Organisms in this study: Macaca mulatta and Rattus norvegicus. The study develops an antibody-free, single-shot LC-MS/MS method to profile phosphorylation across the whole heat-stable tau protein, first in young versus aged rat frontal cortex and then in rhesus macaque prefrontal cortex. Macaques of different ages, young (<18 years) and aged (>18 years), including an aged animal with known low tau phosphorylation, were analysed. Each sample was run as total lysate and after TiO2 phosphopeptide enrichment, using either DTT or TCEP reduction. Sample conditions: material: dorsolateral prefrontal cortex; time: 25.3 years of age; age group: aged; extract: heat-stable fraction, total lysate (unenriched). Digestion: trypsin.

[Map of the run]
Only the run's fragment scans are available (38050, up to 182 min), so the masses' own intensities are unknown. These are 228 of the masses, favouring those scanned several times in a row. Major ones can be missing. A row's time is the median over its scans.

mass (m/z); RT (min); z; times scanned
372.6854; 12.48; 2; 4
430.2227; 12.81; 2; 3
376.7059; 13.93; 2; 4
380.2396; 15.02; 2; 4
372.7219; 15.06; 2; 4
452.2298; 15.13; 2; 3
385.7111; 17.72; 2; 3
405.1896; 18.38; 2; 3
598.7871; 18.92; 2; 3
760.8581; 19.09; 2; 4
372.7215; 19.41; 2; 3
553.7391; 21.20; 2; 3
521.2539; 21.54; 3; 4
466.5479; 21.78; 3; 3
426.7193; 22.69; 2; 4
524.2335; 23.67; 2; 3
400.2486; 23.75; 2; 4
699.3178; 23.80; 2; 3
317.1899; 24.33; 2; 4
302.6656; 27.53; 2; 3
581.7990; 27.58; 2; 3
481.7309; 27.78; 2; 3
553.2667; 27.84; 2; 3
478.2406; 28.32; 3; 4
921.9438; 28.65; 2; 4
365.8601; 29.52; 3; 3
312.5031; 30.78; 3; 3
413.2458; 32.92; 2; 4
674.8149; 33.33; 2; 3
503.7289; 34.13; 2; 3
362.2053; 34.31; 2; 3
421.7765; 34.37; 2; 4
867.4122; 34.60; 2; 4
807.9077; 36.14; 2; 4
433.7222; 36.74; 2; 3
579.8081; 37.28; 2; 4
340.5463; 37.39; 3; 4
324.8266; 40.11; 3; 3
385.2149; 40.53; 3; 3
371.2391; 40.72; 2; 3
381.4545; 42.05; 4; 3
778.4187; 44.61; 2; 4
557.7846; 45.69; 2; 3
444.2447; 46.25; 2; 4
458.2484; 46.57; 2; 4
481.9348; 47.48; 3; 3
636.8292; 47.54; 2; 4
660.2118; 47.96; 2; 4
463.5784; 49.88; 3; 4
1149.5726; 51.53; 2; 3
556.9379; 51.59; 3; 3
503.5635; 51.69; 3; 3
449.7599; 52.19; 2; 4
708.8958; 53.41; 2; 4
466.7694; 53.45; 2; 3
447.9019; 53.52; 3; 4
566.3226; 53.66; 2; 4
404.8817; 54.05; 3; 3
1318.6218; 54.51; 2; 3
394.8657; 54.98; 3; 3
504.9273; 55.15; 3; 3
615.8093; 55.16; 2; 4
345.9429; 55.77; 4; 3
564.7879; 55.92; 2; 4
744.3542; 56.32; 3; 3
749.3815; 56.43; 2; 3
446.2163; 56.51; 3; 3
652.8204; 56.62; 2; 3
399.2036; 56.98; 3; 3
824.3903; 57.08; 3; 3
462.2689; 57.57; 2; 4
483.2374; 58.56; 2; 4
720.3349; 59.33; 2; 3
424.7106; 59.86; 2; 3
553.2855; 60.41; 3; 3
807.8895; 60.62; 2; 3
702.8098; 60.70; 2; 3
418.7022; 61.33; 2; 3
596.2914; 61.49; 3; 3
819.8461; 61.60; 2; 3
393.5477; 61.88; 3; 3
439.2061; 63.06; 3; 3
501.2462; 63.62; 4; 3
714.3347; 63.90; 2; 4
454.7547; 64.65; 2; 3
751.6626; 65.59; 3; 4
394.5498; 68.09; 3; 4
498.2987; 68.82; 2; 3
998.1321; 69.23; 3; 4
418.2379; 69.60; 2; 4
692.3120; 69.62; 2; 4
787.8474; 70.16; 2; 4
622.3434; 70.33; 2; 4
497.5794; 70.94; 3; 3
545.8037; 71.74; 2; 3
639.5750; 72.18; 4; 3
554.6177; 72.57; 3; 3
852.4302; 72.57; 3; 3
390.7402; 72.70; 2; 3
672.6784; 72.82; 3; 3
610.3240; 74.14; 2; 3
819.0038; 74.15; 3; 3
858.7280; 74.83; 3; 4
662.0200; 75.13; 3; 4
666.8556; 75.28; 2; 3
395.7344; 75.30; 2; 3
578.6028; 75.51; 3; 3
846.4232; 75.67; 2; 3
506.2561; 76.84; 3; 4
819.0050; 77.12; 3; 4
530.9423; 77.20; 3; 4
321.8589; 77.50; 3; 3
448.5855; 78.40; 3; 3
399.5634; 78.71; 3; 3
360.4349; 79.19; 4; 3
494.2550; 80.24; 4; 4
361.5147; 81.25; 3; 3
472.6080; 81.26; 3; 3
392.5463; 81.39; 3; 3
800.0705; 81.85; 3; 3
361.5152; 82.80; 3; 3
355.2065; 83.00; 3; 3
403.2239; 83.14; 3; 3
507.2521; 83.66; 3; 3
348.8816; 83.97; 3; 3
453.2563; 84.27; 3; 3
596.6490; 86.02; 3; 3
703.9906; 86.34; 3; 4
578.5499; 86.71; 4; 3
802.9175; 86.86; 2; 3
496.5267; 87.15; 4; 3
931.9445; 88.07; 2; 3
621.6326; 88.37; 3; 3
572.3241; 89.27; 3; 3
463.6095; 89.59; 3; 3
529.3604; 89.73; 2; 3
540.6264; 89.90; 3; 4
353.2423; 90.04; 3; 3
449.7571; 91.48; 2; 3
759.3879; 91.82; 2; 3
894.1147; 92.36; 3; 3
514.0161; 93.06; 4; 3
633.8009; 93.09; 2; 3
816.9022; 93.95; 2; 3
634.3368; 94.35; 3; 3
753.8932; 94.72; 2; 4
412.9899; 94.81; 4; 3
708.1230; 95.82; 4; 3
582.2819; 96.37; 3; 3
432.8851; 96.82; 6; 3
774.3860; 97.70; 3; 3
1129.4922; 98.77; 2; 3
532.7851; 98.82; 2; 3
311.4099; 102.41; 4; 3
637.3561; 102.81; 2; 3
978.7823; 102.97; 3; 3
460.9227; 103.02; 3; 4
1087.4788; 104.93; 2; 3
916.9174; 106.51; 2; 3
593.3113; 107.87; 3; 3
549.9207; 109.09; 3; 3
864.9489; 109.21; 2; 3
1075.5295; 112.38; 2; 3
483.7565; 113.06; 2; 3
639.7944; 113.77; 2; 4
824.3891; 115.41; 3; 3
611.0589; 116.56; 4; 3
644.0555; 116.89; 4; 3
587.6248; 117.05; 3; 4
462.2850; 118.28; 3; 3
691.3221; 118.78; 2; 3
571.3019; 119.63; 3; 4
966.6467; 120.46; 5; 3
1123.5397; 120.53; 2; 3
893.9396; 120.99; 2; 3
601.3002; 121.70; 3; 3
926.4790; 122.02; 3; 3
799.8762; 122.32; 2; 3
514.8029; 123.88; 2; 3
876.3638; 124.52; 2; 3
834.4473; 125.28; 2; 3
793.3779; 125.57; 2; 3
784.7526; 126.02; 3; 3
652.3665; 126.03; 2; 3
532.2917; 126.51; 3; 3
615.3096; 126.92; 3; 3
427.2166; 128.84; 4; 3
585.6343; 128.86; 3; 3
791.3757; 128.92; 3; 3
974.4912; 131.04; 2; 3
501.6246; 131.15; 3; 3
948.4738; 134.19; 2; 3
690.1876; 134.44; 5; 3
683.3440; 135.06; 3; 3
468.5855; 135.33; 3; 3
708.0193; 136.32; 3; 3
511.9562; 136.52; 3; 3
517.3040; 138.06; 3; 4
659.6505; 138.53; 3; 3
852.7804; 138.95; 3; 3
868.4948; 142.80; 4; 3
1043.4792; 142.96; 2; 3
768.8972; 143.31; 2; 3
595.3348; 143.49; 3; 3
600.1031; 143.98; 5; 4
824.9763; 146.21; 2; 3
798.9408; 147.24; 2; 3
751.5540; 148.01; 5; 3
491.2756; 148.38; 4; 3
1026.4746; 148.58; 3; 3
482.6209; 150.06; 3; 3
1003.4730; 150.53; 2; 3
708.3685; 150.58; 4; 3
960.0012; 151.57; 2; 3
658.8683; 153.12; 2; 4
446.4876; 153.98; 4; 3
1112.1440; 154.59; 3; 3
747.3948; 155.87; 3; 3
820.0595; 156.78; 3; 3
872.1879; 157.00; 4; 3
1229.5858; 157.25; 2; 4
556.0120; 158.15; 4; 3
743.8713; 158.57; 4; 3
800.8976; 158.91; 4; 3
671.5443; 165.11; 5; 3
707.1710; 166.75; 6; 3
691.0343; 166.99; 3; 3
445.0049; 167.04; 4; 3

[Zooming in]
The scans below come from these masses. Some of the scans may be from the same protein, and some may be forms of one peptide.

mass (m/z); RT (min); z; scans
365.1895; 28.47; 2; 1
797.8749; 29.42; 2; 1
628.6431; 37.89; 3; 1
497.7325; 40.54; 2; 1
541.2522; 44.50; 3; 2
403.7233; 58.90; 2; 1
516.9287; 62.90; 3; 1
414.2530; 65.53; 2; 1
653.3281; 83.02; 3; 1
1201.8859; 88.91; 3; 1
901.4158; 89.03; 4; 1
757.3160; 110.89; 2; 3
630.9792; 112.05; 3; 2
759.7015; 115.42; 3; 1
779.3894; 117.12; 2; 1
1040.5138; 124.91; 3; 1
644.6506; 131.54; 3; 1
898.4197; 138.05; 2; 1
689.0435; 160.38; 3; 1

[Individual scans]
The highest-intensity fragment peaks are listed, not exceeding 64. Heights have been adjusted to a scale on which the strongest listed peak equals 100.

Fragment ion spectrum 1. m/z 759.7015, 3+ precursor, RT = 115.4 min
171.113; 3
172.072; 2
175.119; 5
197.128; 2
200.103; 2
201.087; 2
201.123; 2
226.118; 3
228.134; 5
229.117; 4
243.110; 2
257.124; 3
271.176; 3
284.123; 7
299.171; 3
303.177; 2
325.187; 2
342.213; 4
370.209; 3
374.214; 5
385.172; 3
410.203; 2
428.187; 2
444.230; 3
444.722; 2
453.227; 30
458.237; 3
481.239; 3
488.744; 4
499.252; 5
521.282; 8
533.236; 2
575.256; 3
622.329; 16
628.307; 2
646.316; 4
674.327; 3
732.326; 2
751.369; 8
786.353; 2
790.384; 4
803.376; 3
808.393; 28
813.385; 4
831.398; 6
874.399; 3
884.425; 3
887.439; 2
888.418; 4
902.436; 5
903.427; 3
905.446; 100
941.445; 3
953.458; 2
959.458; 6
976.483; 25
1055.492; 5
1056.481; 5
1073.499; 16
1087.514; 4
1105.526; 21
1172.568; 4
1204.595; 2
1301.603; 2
Possible peptides: no reliable match

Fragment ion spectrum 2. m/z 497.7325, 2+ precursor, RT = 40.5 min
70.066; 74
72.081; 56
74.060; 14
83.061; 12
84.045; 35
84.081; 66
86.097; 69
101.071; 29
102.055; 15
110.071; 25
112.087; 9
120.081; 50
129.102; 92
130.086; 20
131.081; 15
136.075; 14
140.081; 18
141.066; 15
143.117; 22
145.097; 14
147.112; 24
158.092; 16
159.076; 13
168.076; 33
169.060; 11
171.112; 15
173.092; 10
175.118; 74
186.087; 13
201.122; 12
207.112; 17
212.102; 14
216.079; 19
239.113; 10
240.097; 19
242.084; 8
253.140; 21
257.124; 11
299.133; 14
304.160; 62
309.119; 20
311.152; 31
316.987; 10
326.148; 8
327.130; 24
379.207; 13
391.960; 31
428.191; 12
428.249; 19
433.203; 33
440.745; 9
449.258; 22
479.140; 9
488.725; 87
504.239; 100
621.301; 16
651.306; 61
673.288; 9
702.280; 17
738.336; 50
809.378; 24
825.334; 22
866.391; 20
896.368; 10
Possible peptides:
1) QGASFAEER 99%
Protein: Leucine zipper tumor suppressor family member 3 (LZTS3, F6QR40)
Ions assigned: 84.05 E-18 immonium, 101.07 a1, 102.06 E immonium, 112.09 R-17 immonium, 120.08 F immonium, 131.08 internal AS-28, 141.07 internal AS-18, 158.09 a2, 159.08 internal AS, 168.08 b2-18, 169.06 b2-17, 175.12 y1, 186.09 b2, 239.11 b3-18, 240.10 b3-17, 257.12 b3, 304.16 y2, 326.15 b4-18, 327.13 b4-17, 433.20 y3, 488.73 precursor-18^2, 504.24 y4, 651.31 y5, 673.29 b7-18, 738.34 y6, 809.38 y7, 866.39 y8

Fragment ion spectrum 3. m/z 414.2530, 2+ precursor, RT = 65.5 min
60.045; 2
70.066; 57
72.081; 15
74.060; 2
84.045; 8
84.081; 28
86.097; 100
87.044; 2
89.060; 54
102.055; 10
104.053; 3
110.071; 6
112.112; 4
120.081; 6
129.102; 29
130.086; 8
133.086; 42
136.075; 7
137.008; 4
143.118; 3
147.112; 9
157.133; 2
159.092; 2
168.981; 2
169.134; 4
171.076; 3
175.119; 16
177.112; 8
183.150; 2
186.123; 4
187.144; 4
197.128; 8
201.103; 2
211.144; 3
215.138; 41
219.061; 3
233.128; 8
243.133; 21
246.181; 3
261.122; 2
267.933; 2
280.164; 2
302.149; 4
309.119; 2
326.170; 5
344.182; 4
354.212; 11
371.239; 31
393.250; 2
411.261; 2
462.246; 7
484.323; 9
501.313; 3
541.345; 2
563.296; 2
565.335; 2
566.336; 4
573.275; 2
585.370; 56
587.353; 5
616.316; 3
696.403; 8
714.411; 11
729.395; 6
Possible peptides:
1) LETLPVR 99%
Protein: Leucine zipper tumor suppressor family member 3 (LZTS3, F6QR40)
Ions assigned: 70.07 P immonium, 72.08 V immonium, 74.06 T immonium, 84.05 E-18 immonium, 86.10 L/I immonium, 102.06 E immonium, 169.13 internal PV-28, 175.12 y1, 183.15 internal LP-28, 197.13 internal PV, 211.14 internal LP, 215.14 a2, 243.13 b2, 326.17 b3-18, 344.18 b3, 354.21 y3-17, 371.24 y3, 411.26 internal TLPV, 484.32 y4, 585.37 y5, 696.40 y6-18, 714.41 y6

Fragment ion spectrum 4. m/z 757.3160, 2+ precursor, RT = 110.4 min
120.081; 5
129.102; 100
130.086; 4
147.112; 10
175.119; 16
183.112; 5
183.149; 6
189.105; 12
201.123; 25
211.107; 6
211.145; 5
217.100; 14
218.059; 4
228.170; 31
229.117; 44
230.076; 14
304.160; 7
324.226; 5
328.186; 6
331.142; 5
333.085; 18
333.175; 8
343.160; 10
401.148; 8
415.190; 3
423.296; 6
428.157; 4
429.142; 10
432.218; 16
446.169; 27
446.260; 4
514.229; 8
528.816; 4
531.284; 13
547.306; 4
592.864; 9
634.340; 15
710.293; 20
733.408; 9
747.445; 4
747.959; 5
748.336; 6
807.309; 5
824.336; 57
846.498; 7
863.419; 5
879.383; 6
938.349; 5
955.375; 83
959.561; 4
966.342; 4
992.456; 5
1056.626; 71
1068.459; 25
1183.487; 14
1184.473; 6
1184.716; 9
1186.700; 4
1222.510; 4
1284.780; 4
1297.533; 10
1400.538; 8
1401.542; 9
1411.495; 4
Possible peptides: not identified
Seems to contain ions of: EVVKPLLVSTLGEK, charge 2, m/z 756.46; its peaks: 147.11 y1, 229.12 b2, 328.19 b3, 333.18 y3, 446.26 y4, 547.31 y5, 634.34 y6, 733.41 y7, 846.50 y8, 1056.63 y10

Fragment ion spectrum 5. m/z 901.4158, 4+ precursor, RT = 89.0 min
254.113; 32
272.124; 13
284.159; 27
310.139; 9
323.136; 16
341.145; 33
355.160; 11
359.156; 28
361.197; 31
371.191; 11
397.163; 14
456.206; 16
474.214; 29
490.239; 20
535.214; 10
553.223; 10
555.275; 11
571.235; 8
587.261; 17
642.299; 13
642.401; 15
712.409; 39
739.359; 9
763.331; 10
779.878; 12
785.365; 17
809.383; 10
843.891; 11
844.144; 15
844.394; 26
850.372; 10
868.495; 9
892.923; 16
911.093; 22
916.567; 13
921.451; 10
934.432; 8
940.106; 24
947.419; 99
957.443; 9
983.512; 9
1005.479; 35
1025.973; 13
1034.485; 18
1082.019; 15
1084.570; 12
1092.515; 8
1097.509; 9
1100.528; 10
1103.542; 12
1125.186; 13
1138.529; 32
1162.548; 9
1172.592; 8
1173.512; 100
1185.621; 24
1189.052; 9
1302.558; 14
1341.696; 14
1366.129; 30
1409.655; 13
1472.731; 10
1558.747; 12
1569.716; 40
Possible peptides:
1) ETPSSSPVSPQETPQHESKPGLEPEPSSADEWR 99%
Protein: Sorbin and SH3 domain containing 1 (SORBS1, F6QIE2)
Ions assigned: 254.11 internal PSS-18, 272.12 internal PSS, 284.16 internal SPV, 310.14 b3-18, 341.15 internal QET-18, 355.16 internal PQE, 359.16 internal QET, 361.20 y2, 371.19 internal SSPV, 456.21 internal PQET, 474.21 y8^2, 490.24 y3, 555.28 internal PSSSPV, 571.24 b6-18, 587.26 y10^2, 763.33 y6, 785.37 b8, 843.89 y31^4, 844.14 y31^4 iso1, 844.39 y31^4 iso2, 850.37 y7, 892.92 y16^2, 911.09 y24^3, 940.11 y25^3, 947.42 y8, 957.44 y17^2, 1005.48 y27^3, 1025.97 y18^2, 1034.49 y28^3, 1092.52 y30^3, 1097.51 b11, 1138.53 y20^2, 1173.51 y10, 1189.05 y21^2, 1302.56 y11, 1366.13 y24^2, 1409.66 y25^2, 1569.72 y14

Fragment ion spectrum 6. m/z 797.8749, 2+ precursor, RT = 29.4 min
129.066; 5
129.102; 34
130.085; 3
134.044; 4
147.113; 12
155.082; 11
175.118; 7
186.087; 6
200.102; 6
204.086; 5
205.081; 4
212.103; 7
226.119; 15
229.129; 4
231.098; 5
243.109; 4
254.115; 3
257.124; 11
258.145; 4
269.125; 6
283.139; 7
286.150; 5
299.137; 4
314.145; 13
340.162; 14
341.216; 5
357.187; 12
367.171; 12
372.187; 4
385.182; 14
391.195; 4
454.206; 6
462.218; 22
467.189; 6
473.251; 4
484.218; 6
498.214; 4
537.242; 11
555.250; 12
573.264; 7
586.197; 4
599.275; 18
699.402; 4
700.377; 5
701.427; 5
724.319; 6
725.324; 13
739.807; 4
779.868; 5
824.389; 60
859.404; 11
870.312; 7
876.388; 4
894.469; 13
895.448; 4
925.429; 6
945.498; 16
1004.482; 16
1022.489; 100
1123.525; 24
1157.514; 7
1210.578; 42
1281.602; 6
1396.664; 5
Possible peptides:
1) GAAGGASTPTPQHGEEK 99%
Protein: Leucine zipper tumor suppressor family member 3 (LZTS3, F6QR40)
Ions assigned: 129.07 b2, 129.10 y1-18, 130.09 y1-17, 147.11 y1, 186.09 internal AGG, 200.10 b3, 226.12 internal PQ, 229.13 a4, 257.12 b4, 258.15 y2-18, 286.15 a5, 314.15 b5, 357.19 a6, 367.17 b6-18, 385.18 b6, 454.21 b7-18, 462.22 y4, 555.25 b8-18, 573.26 b8, 599.28 y5, 725.32 y15-17^2, 824.39 y7, 925.43 y8, 1004.48 y9-18, 1022.49 y9, 1123.53 y10, 1210.58 y11, 1281.60 y12

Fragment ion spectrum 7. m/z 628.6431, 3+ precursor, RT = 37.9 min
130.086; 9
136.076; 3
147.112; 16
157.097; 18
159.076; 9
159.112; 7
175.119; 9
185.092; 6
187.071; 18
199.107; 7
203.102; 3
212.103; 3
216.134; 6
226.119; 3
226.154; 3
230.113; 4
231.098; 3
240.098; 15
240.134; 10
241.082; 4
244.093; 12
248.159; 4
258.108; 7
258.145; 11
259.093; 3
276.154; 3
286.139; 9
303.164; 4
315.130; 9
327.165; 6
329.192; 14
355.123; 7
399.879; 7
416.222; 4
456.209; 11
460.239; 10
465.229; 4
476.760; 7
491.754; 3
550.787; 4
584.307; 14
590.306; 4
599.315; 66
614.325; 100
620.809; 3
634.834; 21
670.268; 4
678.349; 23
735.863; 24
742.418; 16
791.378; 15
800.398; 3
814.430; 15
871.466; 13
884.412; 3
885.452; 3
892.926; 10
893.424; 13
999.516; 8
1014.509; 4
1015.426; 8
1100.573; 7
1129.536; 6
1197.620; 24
Possible peptides:
1) VGEQDSAPTQEKPTSPGR 99%
Protein: Sorbin and SH3 domain containing 1 (SORBS1, F6QIE2)
Ions assigned: 157.10 b2, 159.08 internal SA, 175.12 y1, 185.09 internal SP, 187.07 internal GE, 199.11 internal PT, 212.10 internal TQ-18, 226.15 internal KP, 230.11 internal TQ, 240.10 internal EQ-18, 244.09 internal QD, 258.11 internal EQ, 258.15 a3, 286.14 b3, 315.13 internal GEQ, 327.17 internal PTQ, 329.19 y3, 416.22 y4, 456.21 internal PTQE, 491.75 y9-17^2, 550.79 y10^2, 584.31 internal PTQEK, 590.31 y11-18^2, 599.32 y11^2, 614.33 y6, 634.83 y12^2, 670.27 b7-17, 678.35 y13^2, 735.86 y14^2, 742.42 y7, 791.38 y15-17^2, 871.47 y8, 884.41 y17-17^2, 892.93 y17^2, 893.42 y17^2 iso1, 999.52 y9, 1100.57 y10, 1197.62 y11

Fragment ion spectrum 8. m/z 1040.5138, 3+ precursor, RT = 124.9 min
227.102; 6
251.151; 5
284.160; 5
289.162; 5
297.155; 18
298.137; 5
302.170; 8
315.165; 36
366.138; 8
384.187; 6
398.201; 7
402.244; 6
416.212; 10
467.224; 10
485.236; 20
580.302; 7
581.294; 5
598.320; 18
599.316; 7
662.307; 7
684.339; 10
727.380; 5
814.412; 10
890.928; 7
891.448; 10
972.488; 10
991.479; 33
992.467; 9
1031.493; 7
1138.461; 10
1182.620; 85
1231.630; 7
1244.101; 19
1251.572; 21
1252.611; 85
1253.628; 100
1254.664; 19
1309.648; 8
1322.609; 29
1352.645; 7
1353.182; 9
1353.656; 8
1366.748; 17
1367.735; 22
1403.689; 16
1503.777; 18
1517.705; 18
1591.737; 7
Possible peptides:
1) NSLTSLPTYSSSYSQHLAPLSASTSHINR 90%
Protein: Leucine zipper tumor suppressor family member 3 (LZTS3, F6QR40)
Ions assigned: 251.15 internal HL, 284.16 internal SLT-18, 289.16 y2, 297.16 b3-18, 298.14 b3-17, 302.17 internal SLT, 315.17 b3, 398.20 b4-18, 402.24 y3, 416.21 b4, 485.24 b5-18, 598.32 b6-18, 727.38 y6, 814.41 y7, 972.49 y9, 1182.62 y11, 1244.10 y23-17^2, 1252.61 y23^2, 1352.65 y25^2, 1366.75 y13, 1503.78 y14

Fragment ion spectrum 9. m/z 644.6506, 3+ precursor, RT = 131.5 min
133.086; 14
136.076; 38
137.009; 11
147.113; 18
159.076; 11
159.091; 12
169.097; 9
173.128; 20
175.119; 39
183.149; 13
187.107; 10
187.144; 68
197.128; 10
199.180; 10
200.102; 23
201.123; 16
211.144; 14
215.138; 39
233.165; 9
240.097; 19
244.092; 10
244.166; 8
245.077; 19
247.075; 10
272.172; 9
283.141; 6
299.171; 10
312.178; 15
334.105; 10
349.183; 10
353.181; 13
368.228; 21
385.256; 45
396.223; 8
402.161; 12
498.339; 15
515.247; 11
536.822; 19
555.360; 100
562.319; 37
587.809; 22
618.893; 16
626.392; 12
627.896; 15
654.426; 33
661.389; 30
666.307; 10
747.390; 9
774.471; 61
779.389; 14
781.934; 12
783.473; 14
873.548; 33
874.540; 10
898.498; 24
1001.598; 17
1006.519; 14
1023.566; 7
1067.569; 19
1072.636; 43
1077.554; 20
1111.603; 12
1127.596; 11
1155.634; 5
Possible peptides:
1) SAQDLSDVSMDEVGIPLR 99%
Protein: Sorbin and SH3 domain containing 1 (SORBS1, F6QIE2)
Ions assigned: 159.08 b2, 175.12 y1, 334.11 internal SMD, 368.23 y3-17, 385.26 y3, 402.16 b4, 498.34 y4, 515.25 b5, 555.36 y5, 654.43 y6, 783.47 y7, 898.50 y8

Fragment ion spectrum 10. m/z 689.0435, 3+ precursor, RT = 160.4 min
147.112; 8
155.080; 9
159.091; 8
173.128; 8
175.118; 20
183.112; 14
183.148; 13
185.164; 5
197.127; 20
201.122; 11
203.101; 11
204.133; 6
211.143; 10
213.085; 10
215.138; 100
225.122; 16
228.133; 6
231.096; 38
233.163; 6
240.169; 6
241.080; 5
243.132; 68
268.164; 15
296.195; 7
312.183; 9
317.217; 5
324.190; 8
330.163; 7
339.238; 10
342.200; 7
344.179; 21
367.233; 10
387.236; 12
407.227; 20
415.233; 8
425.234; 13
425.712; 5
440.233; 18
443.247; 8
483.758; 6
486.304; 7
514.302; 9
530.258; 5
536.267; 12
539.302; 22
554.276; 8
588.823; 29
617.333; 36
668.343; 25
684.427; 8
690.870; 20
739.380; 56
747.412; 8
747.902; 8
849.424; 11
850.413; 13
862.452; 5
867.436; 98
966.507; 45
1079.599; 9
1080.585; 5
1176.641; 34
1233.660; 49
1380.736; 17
Possible peptides:
1) ELVTELFGPLVQAEVQHR 99%
Protein: GON7 subunit of KEOPS complex (GON7, G7MZ17)
Ions assigned: 155.08 internal GP, 173.13 internal VT-28, 175.12 y1, 183.11 internal VT-18, 183.15 internal PL-28, 201.12 internal VT, 203.10 internal TE-28, 211.14 internal PL, 213.09 internal TE-18, 215.14 a2, 225.12 b2-18, 228.13 internal VQ, 231.10 internal TE, 243.13 b2, 268.16 internal GPL, 324.19 b3-18, 330.16 internal VTE, 342.20 b3, 344.18 internal TEL, 367.23 internal GPLV, 415.23 internal LFGP, 425.23 b4-18, 425.71 y7-17^2, 440.23 y3, 443.25 b4, 483.76 y8^2, 539.30 y4, 554.28 b5-18, 588.82 y10^2, 617.33 y11^2, 668.34 y5, 690.87 y12^2, 739.38 y6, 747.41 y13^2, 849.42 y7-18, 850.41 y7-17, 862.45 y15^2, 867.44 y7, 966.51 y8, 1079.60 y9, 1176.64 y10, 1233.66 y11, 1380.74 y12

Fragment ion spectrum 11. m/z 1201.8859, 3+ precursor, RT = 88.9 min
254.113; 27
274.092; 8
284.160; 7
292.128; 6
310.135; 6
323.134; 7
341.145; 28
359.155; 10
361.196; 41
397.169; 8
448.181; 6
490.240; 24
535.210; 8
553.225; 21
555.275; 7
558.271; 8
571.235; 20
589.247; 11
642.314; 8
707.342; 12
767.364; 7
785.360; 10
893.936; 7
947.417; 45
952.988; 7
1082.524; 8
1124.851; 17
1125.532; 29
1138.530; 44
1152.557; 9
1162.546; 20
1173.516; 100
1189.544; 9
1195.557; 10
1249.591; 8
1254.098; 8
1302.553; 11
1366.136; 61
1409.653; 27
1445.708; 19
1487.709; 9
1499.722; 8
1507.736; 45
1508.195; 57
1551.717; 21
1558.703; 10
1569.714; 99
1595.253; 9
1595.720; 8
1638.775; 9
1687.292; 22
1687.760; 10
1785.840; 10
Possible peptides: unknown

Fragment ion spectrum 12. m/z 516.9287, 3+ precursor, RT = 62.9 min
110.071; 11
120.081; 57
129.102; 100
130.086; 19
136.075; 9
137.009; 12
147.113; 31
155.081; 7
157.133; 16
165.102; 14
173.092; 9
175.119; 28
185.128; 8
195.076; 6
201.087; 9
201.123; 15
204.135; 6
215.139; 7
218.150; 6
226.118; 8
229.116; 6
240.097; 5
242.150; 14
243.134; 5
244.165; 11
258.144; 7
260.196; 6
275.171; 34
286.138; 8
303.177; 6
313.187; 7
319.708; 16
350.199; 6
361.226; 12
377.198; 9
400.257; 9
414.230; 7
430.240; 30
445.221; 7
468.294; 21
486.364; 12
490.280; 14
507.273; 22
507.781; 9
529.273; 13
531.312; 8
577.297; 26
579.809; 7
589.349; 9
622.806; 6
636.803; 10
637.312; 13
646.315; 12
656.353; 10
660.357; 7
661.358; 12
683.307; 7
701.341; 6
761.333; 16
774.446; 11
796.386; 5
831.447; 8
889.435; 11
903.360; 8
Possible peptides:
1) FQDLGVKN[Deamidated]SEPSAR 95%
Protein: Septin 9 (SEPTIN9, A0A1D5RAF7)
Ions assigned: 120.08 F immonium, 175.12 y1, 286.14 internal DLG, 430.24 y4, 445.22 y8^2, 579.81 y11^2, 646.32 y6, 889.44 y8

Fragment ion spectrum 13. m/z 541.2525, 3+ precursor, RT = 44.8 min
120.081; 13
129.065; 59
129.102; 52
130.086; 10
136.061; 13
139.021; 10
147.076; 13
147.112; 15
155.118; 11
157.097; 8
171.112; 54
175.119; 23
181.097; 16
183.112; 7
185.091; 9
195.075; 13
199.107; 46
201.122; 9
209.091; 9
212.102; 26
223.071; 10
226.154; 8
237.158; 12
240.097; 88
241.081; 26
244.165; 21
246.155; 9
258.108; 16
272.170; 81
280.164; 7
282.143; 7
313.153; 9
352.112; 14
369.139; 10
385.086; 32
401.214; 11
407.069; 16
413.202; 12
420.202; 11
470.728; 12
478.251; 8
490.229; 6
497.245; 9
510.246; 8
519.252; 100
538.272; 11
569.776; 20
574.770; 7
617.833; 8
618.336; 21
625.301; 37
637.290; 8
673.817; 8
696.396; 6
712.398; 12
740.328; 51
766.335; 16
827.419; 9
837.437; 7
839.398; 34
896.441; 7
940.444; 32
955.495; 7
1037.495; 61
Possible peptides:
1) EQEPTPTVDSHEPR 99%
Protein: Jupiter microtubule associated homolog 2 (EGK_12348, G7NQS7)
Ions assigned: 171.11 internal PT-28, 175.12 y1, 181.10 internal PT-18, 183.11 internal TV-18, 199.11 internal PT, 201.12 internal TV, 240.10 b2-18, 241.08 b2-17, 258.11 b2, 272.17 y2, 313.15 y5^2, 369.14 b3-18, 401.21 y3, 413.20 internal PTVD, 420.20 y7^2, 470.73 y8^2, 510.25 y9-18^2, 519.25 y9^2, 538.27 y4, 569.78 y10^2, 625.30 y5, 637.29 internal PTVDSH, 673.82 y12-18^2, 740.33 y6, 839.40 y7, 940.44 y8, 1037.50 y9

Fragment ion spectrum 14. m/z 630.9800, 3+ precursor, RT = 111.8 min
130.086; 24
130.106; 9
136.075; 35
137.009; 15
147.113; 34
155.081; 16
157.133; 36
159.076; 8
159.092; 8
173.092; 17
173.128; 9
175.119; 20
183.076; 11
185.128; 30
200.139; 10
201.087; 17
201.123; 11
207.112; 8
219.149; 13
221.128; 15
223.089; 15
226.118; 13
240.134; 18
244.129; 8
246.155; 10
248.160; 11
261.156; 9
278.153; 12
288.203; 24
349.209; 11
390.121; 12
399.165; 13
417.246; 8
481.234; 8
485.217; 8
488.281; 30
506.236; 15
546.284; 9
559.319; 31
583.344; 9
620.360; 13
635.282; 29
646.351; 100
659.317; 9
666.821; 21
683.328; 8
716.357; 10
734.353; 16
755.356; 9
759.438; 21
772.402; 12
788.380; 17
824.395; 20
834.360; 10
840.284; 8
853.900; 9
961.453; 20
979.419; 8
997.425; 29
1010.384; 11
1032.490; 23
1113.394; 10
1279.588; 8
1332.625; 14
Possible peptides:
1) LAMGSVGSGVAHAQEFAMK 99%
Protein: Leucine zipper tumor suppressor family member 3 (LZTS3, F6QR40)
Ions assigned: 130.09 y1-17, 147.11 y1, 157.13 a2, 185.13 b2, 226.12 internal GSV-18, 244.13 internal GSV, 278.15 y2, 481.23 y8^2, 666.82 y13^2, 716.36 y14^2, 788.38 y16^2, 824.40 y7, 853.90 y17^2, 961.45 y8, 1032.49 y9, 1332.63 y13

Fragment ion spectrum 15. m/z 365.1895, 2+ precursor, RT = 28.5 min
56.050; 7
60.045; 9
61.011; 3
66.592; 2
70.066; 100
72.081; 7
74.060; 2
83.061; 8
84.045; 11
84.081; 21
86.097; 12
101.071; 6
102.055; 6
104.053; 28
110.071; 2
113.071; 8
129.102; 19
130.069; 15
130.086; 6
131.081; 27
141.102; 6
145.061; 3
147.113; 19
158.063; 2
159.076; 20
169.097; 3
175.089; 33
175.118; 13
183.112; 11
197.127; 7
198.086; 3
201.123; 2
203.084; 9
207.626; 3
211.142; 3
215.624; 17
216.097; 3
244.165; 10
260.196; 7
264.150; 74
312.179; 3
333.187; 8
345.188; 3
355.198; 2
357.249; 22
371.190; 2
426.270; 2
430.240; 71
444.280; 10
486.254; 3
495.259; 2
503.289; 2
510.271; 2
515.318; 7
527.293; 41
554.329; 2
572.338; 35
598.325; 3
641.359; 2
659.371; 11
Possible peptides:
1) MAPPASR 95%
Protein: Coiled-coil-helix-coiled-coil-helix domain containing 2 (CHCHD2, I0FSA2)
Ions assigned: 60.05 S immonium, 70.07 P immonium, 104.05 M immonium, 141.10 internal AP-28, 169.10 internal AP, 175.09 a2, 175.12 y1, 203.08 b2, 215.62 y4^2, 264.15 y5^2, 333.19 y3, 430.24 y4, 527.29 y5, 598.33 y6
Apparently also in the isolation window: ASGASPLK, charge 2, m/z 365.71; its peaks: 147.11 y1, 159.08 b2, 216.10 b3, 260.20 y2, 357.25 y3, 444.28 y4, 515.32 y5, 572.34 y6, 659.37 y7

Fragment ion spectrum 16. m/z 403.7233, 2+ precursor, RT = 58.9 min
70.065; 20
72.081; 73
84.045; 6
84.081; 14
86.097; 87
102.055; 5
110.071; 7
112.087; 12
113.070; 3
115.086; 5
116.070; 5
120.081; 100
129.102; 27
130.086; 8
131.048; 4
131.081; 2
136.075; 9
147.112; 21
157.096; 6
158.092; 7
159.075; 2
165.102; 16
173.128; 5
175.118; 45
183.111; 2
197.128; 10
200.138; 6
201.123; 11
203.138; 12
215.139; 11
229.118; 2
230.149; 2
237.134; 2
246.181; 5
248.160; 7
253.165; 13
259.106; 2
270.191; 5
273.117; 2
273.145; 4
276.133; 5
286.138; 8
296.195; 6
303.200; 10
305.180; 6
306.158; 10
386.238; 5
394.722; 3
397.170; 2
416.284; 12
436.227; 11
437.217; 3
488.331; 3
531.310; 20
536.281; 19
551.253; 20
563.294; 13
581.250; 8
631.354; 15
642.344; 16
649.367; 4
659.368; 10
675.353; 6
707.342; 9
Possible peptides:
1) FQDLGVK 99%
Protein: Septin 9 (SEPTIN9, A0A1D5RAF7)
Ions assigned: 72.08 V immonium, 84.05 Q-17 immonium, 84.08 K-17 immonium, 86.10 L/I immonium, 120.08 F immonium, 129.10 y1-18, 130.09 y1-17, 147.11 y1, 157.10 internal GV, 201.12 internal DL-28, 229.12 internal DL, 246.18 y2, 259.11 b2-17, 276.13 b2, 286.14 internal DLG, 303.20 y3, 416.28 y4, 531.31 y5, 642.34 y6-17, 659.37 y6

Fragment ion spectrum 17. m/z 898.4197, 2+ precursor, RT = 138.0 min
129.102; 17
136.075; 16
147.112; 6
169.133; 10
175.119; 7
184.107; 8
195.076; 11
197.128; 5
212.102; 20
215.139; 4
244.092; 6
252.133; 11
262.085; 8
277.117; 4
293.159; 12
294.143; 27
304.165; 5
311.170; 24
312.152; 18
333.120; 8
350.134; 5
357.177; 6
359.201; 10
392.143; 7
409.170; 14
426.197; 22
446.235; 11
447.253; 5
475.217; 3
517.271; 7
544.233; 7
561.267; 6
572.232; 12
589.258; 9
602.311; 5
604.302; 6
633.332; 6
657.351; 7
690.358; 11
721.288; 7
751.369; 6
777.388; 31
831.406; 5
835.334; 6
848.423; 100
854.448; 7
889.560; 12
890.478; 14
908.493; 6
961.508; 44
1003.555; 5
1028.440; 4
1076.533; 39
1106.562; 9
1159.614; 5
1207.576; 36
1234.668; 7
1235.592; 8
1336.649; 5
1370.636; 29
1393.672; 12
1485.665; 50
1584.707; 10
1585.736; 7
Possible peptides:
1) NPVDYMDLPFSASPSR 99%
Protein: Sorbin and SH3 domain containing 1 (SORBS1, F6QIE2)
Ions assigned: 136.08 Y immonium, 169.13 internal PV-28, 175.12 y1, 184.11 a2, 195.08 b2-17, 197.13 internal PV, 212.10 b2, 293.16 b3-18, 294.14 b3-17, 311.17 b3, 312.15 internal PVD, 359.20 y3, 409.17 b4-17, 426.20 b4, 446.24 y4, 475.22 internal PVDY, 517.27 y5, 561.27 a5, 572.23 b5-17, 589.26 b5, 604.30 y6, 721.29 internal PVDYMD, 751.37 y7, 835.33 b7, 848.42 y8, 961.51 y9, 1028.44 b9-17, 1076.53 y10, 1207.58 y11, 1370.64 y12, 1485.67 y13

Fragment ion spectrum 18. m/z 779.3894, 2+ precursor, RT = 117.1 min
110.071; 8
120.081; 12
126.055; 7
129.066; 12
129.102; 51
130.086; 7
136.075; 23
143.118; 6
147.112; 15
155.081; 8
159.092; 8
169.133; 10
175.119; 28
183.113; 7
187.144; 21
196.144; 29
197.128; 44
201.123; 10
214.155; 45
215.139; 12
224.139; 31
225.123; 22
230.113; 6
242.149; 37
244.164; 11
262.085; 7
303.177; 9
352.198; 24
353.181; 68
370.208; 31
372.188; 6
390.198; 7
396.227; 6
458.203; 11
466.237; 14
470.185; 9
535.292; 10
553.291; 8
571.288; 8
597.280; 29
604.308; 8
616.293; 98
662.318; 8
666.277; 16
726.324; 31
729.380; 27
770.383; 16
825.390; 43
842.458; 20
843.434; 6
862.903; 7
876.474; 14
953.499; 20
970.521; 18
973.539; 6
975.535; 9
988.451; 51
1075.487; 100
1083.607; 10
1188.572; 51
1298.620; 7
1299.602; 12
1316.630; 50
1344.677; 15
Possible peptides:
1) QLQLSYVEMYQR 99%
Protein: Leucine zipper tumor suppressor family member 3 (LZTS3, F6QR40)
Ions assigned: 136.08 Y immonium, 175.12 y1, 183.11 internal LS-18, 201.12 internal LS, 214.16 a2, 224.14 b2-18, 225.12 b2-17, 242.15 b2, 303.18 y2, 352.20 b3-18, 353.18 b3-17, 370.21 b3, 466.24 y3, 597.28 y4, 726.32 y5, 770.38 precursor-18^2, 825.39 y6, 988.45 y7, 1075.49 y8, 1188.57 y9, 1298.62 y10-18, 1299.60 y10-17, 1316.63 y10

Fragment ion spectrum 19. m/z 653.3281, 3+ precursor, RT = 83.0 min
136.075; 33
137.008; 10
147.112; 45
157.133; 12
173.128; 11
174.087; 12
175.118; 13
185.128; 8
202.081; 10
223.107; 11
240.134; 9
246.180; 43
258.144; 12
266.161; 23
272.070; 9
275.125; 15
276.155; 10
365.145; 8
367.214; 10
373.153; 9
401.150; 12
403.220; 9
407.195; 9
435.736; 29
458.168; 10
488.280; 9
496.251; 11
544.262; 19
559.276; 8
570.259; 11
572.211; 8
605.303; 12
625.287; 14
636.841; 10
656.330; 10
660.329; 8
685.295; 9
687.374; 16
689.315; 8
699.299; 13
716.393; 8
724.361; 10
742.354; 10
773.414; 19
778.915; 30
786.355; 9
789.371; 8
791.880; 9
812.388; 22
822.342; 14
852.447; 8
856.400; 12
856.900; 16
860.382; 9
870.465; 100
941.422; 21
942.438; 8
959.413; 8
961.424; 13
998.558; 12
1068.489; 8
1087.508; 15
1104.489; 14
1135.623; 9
Possible peptides: unassigned

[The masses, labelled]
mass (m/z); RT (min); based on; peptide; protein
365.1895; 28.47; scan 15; MAPPASR; CHCHD2
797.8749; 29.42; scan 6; GAAGGASTPTPQHGEEK; LZTS3
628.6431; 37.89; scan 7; VGEQDSAPTQEKPTSPGR; SORBS1
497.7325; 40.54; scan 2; QGASFAEER; LZTS3
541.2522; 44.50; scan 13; EQEPTPTVDSHEPR; Jupiter microtubule associated homolog 2 (G7NQS7)
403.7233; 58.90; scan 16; FQDLGVK; SEPTIN9
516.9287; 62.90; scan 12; FQDLGVKN[Deamidated]SEPSAR; SEPTIN9
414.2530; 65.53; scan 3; LETLPVR; LZTS3
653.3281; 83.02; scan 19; unlabelled; -
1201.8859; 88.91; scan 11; unlabelled; -
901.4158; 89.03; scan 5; ETPSSSPVSPQETPQHESKPGLEPEPSSADEWR; SORBS1
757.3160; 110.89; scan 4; unlabelled; -
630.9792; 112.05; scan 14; LAMGSVGSGVAHAQEFAMK; LZTS3
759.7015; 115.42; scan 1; unlabelled; -
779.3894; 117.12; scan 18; QLQLSYVEMYQR; LZTS3
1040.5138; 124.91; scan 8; NSLTSLPTYSSSYSQHLAPLSASTSHINR; LZTS3
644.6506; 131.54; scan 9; SAQDLSDVSMDEVGIPLR; SORBS1
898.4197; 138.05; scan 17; NPVDYMDLPFSASPSR; SORBS1
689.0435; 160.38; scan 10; ELVTELFGPLVQAEVQHR; GON7

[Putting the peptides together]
- Scans 2, 3, 6, 8, 14 and 18: 6 peptides of Leucine zipper tumor suppressor family member 3 (LZTS3, F6QR40). These scans cover residues 34-40, 65-83, 252-280, 624-632, 648-659 and 671-687 of its 703 residues.
- Scans 5, 7, 9 and 17: 4 peptides of Sorbin and SH3 domain containing 1 (SORBS1, F6QIE2). These scans cover residues 81-113, 213-230, 246-263 and 1257-1272 of its 1358 residues.
- Scans 12 and 16: 2 peptides of Septin 9 (SEPTIN9, A0A1D5RAF7). These scans cover residues 108-121 of its 631 residues.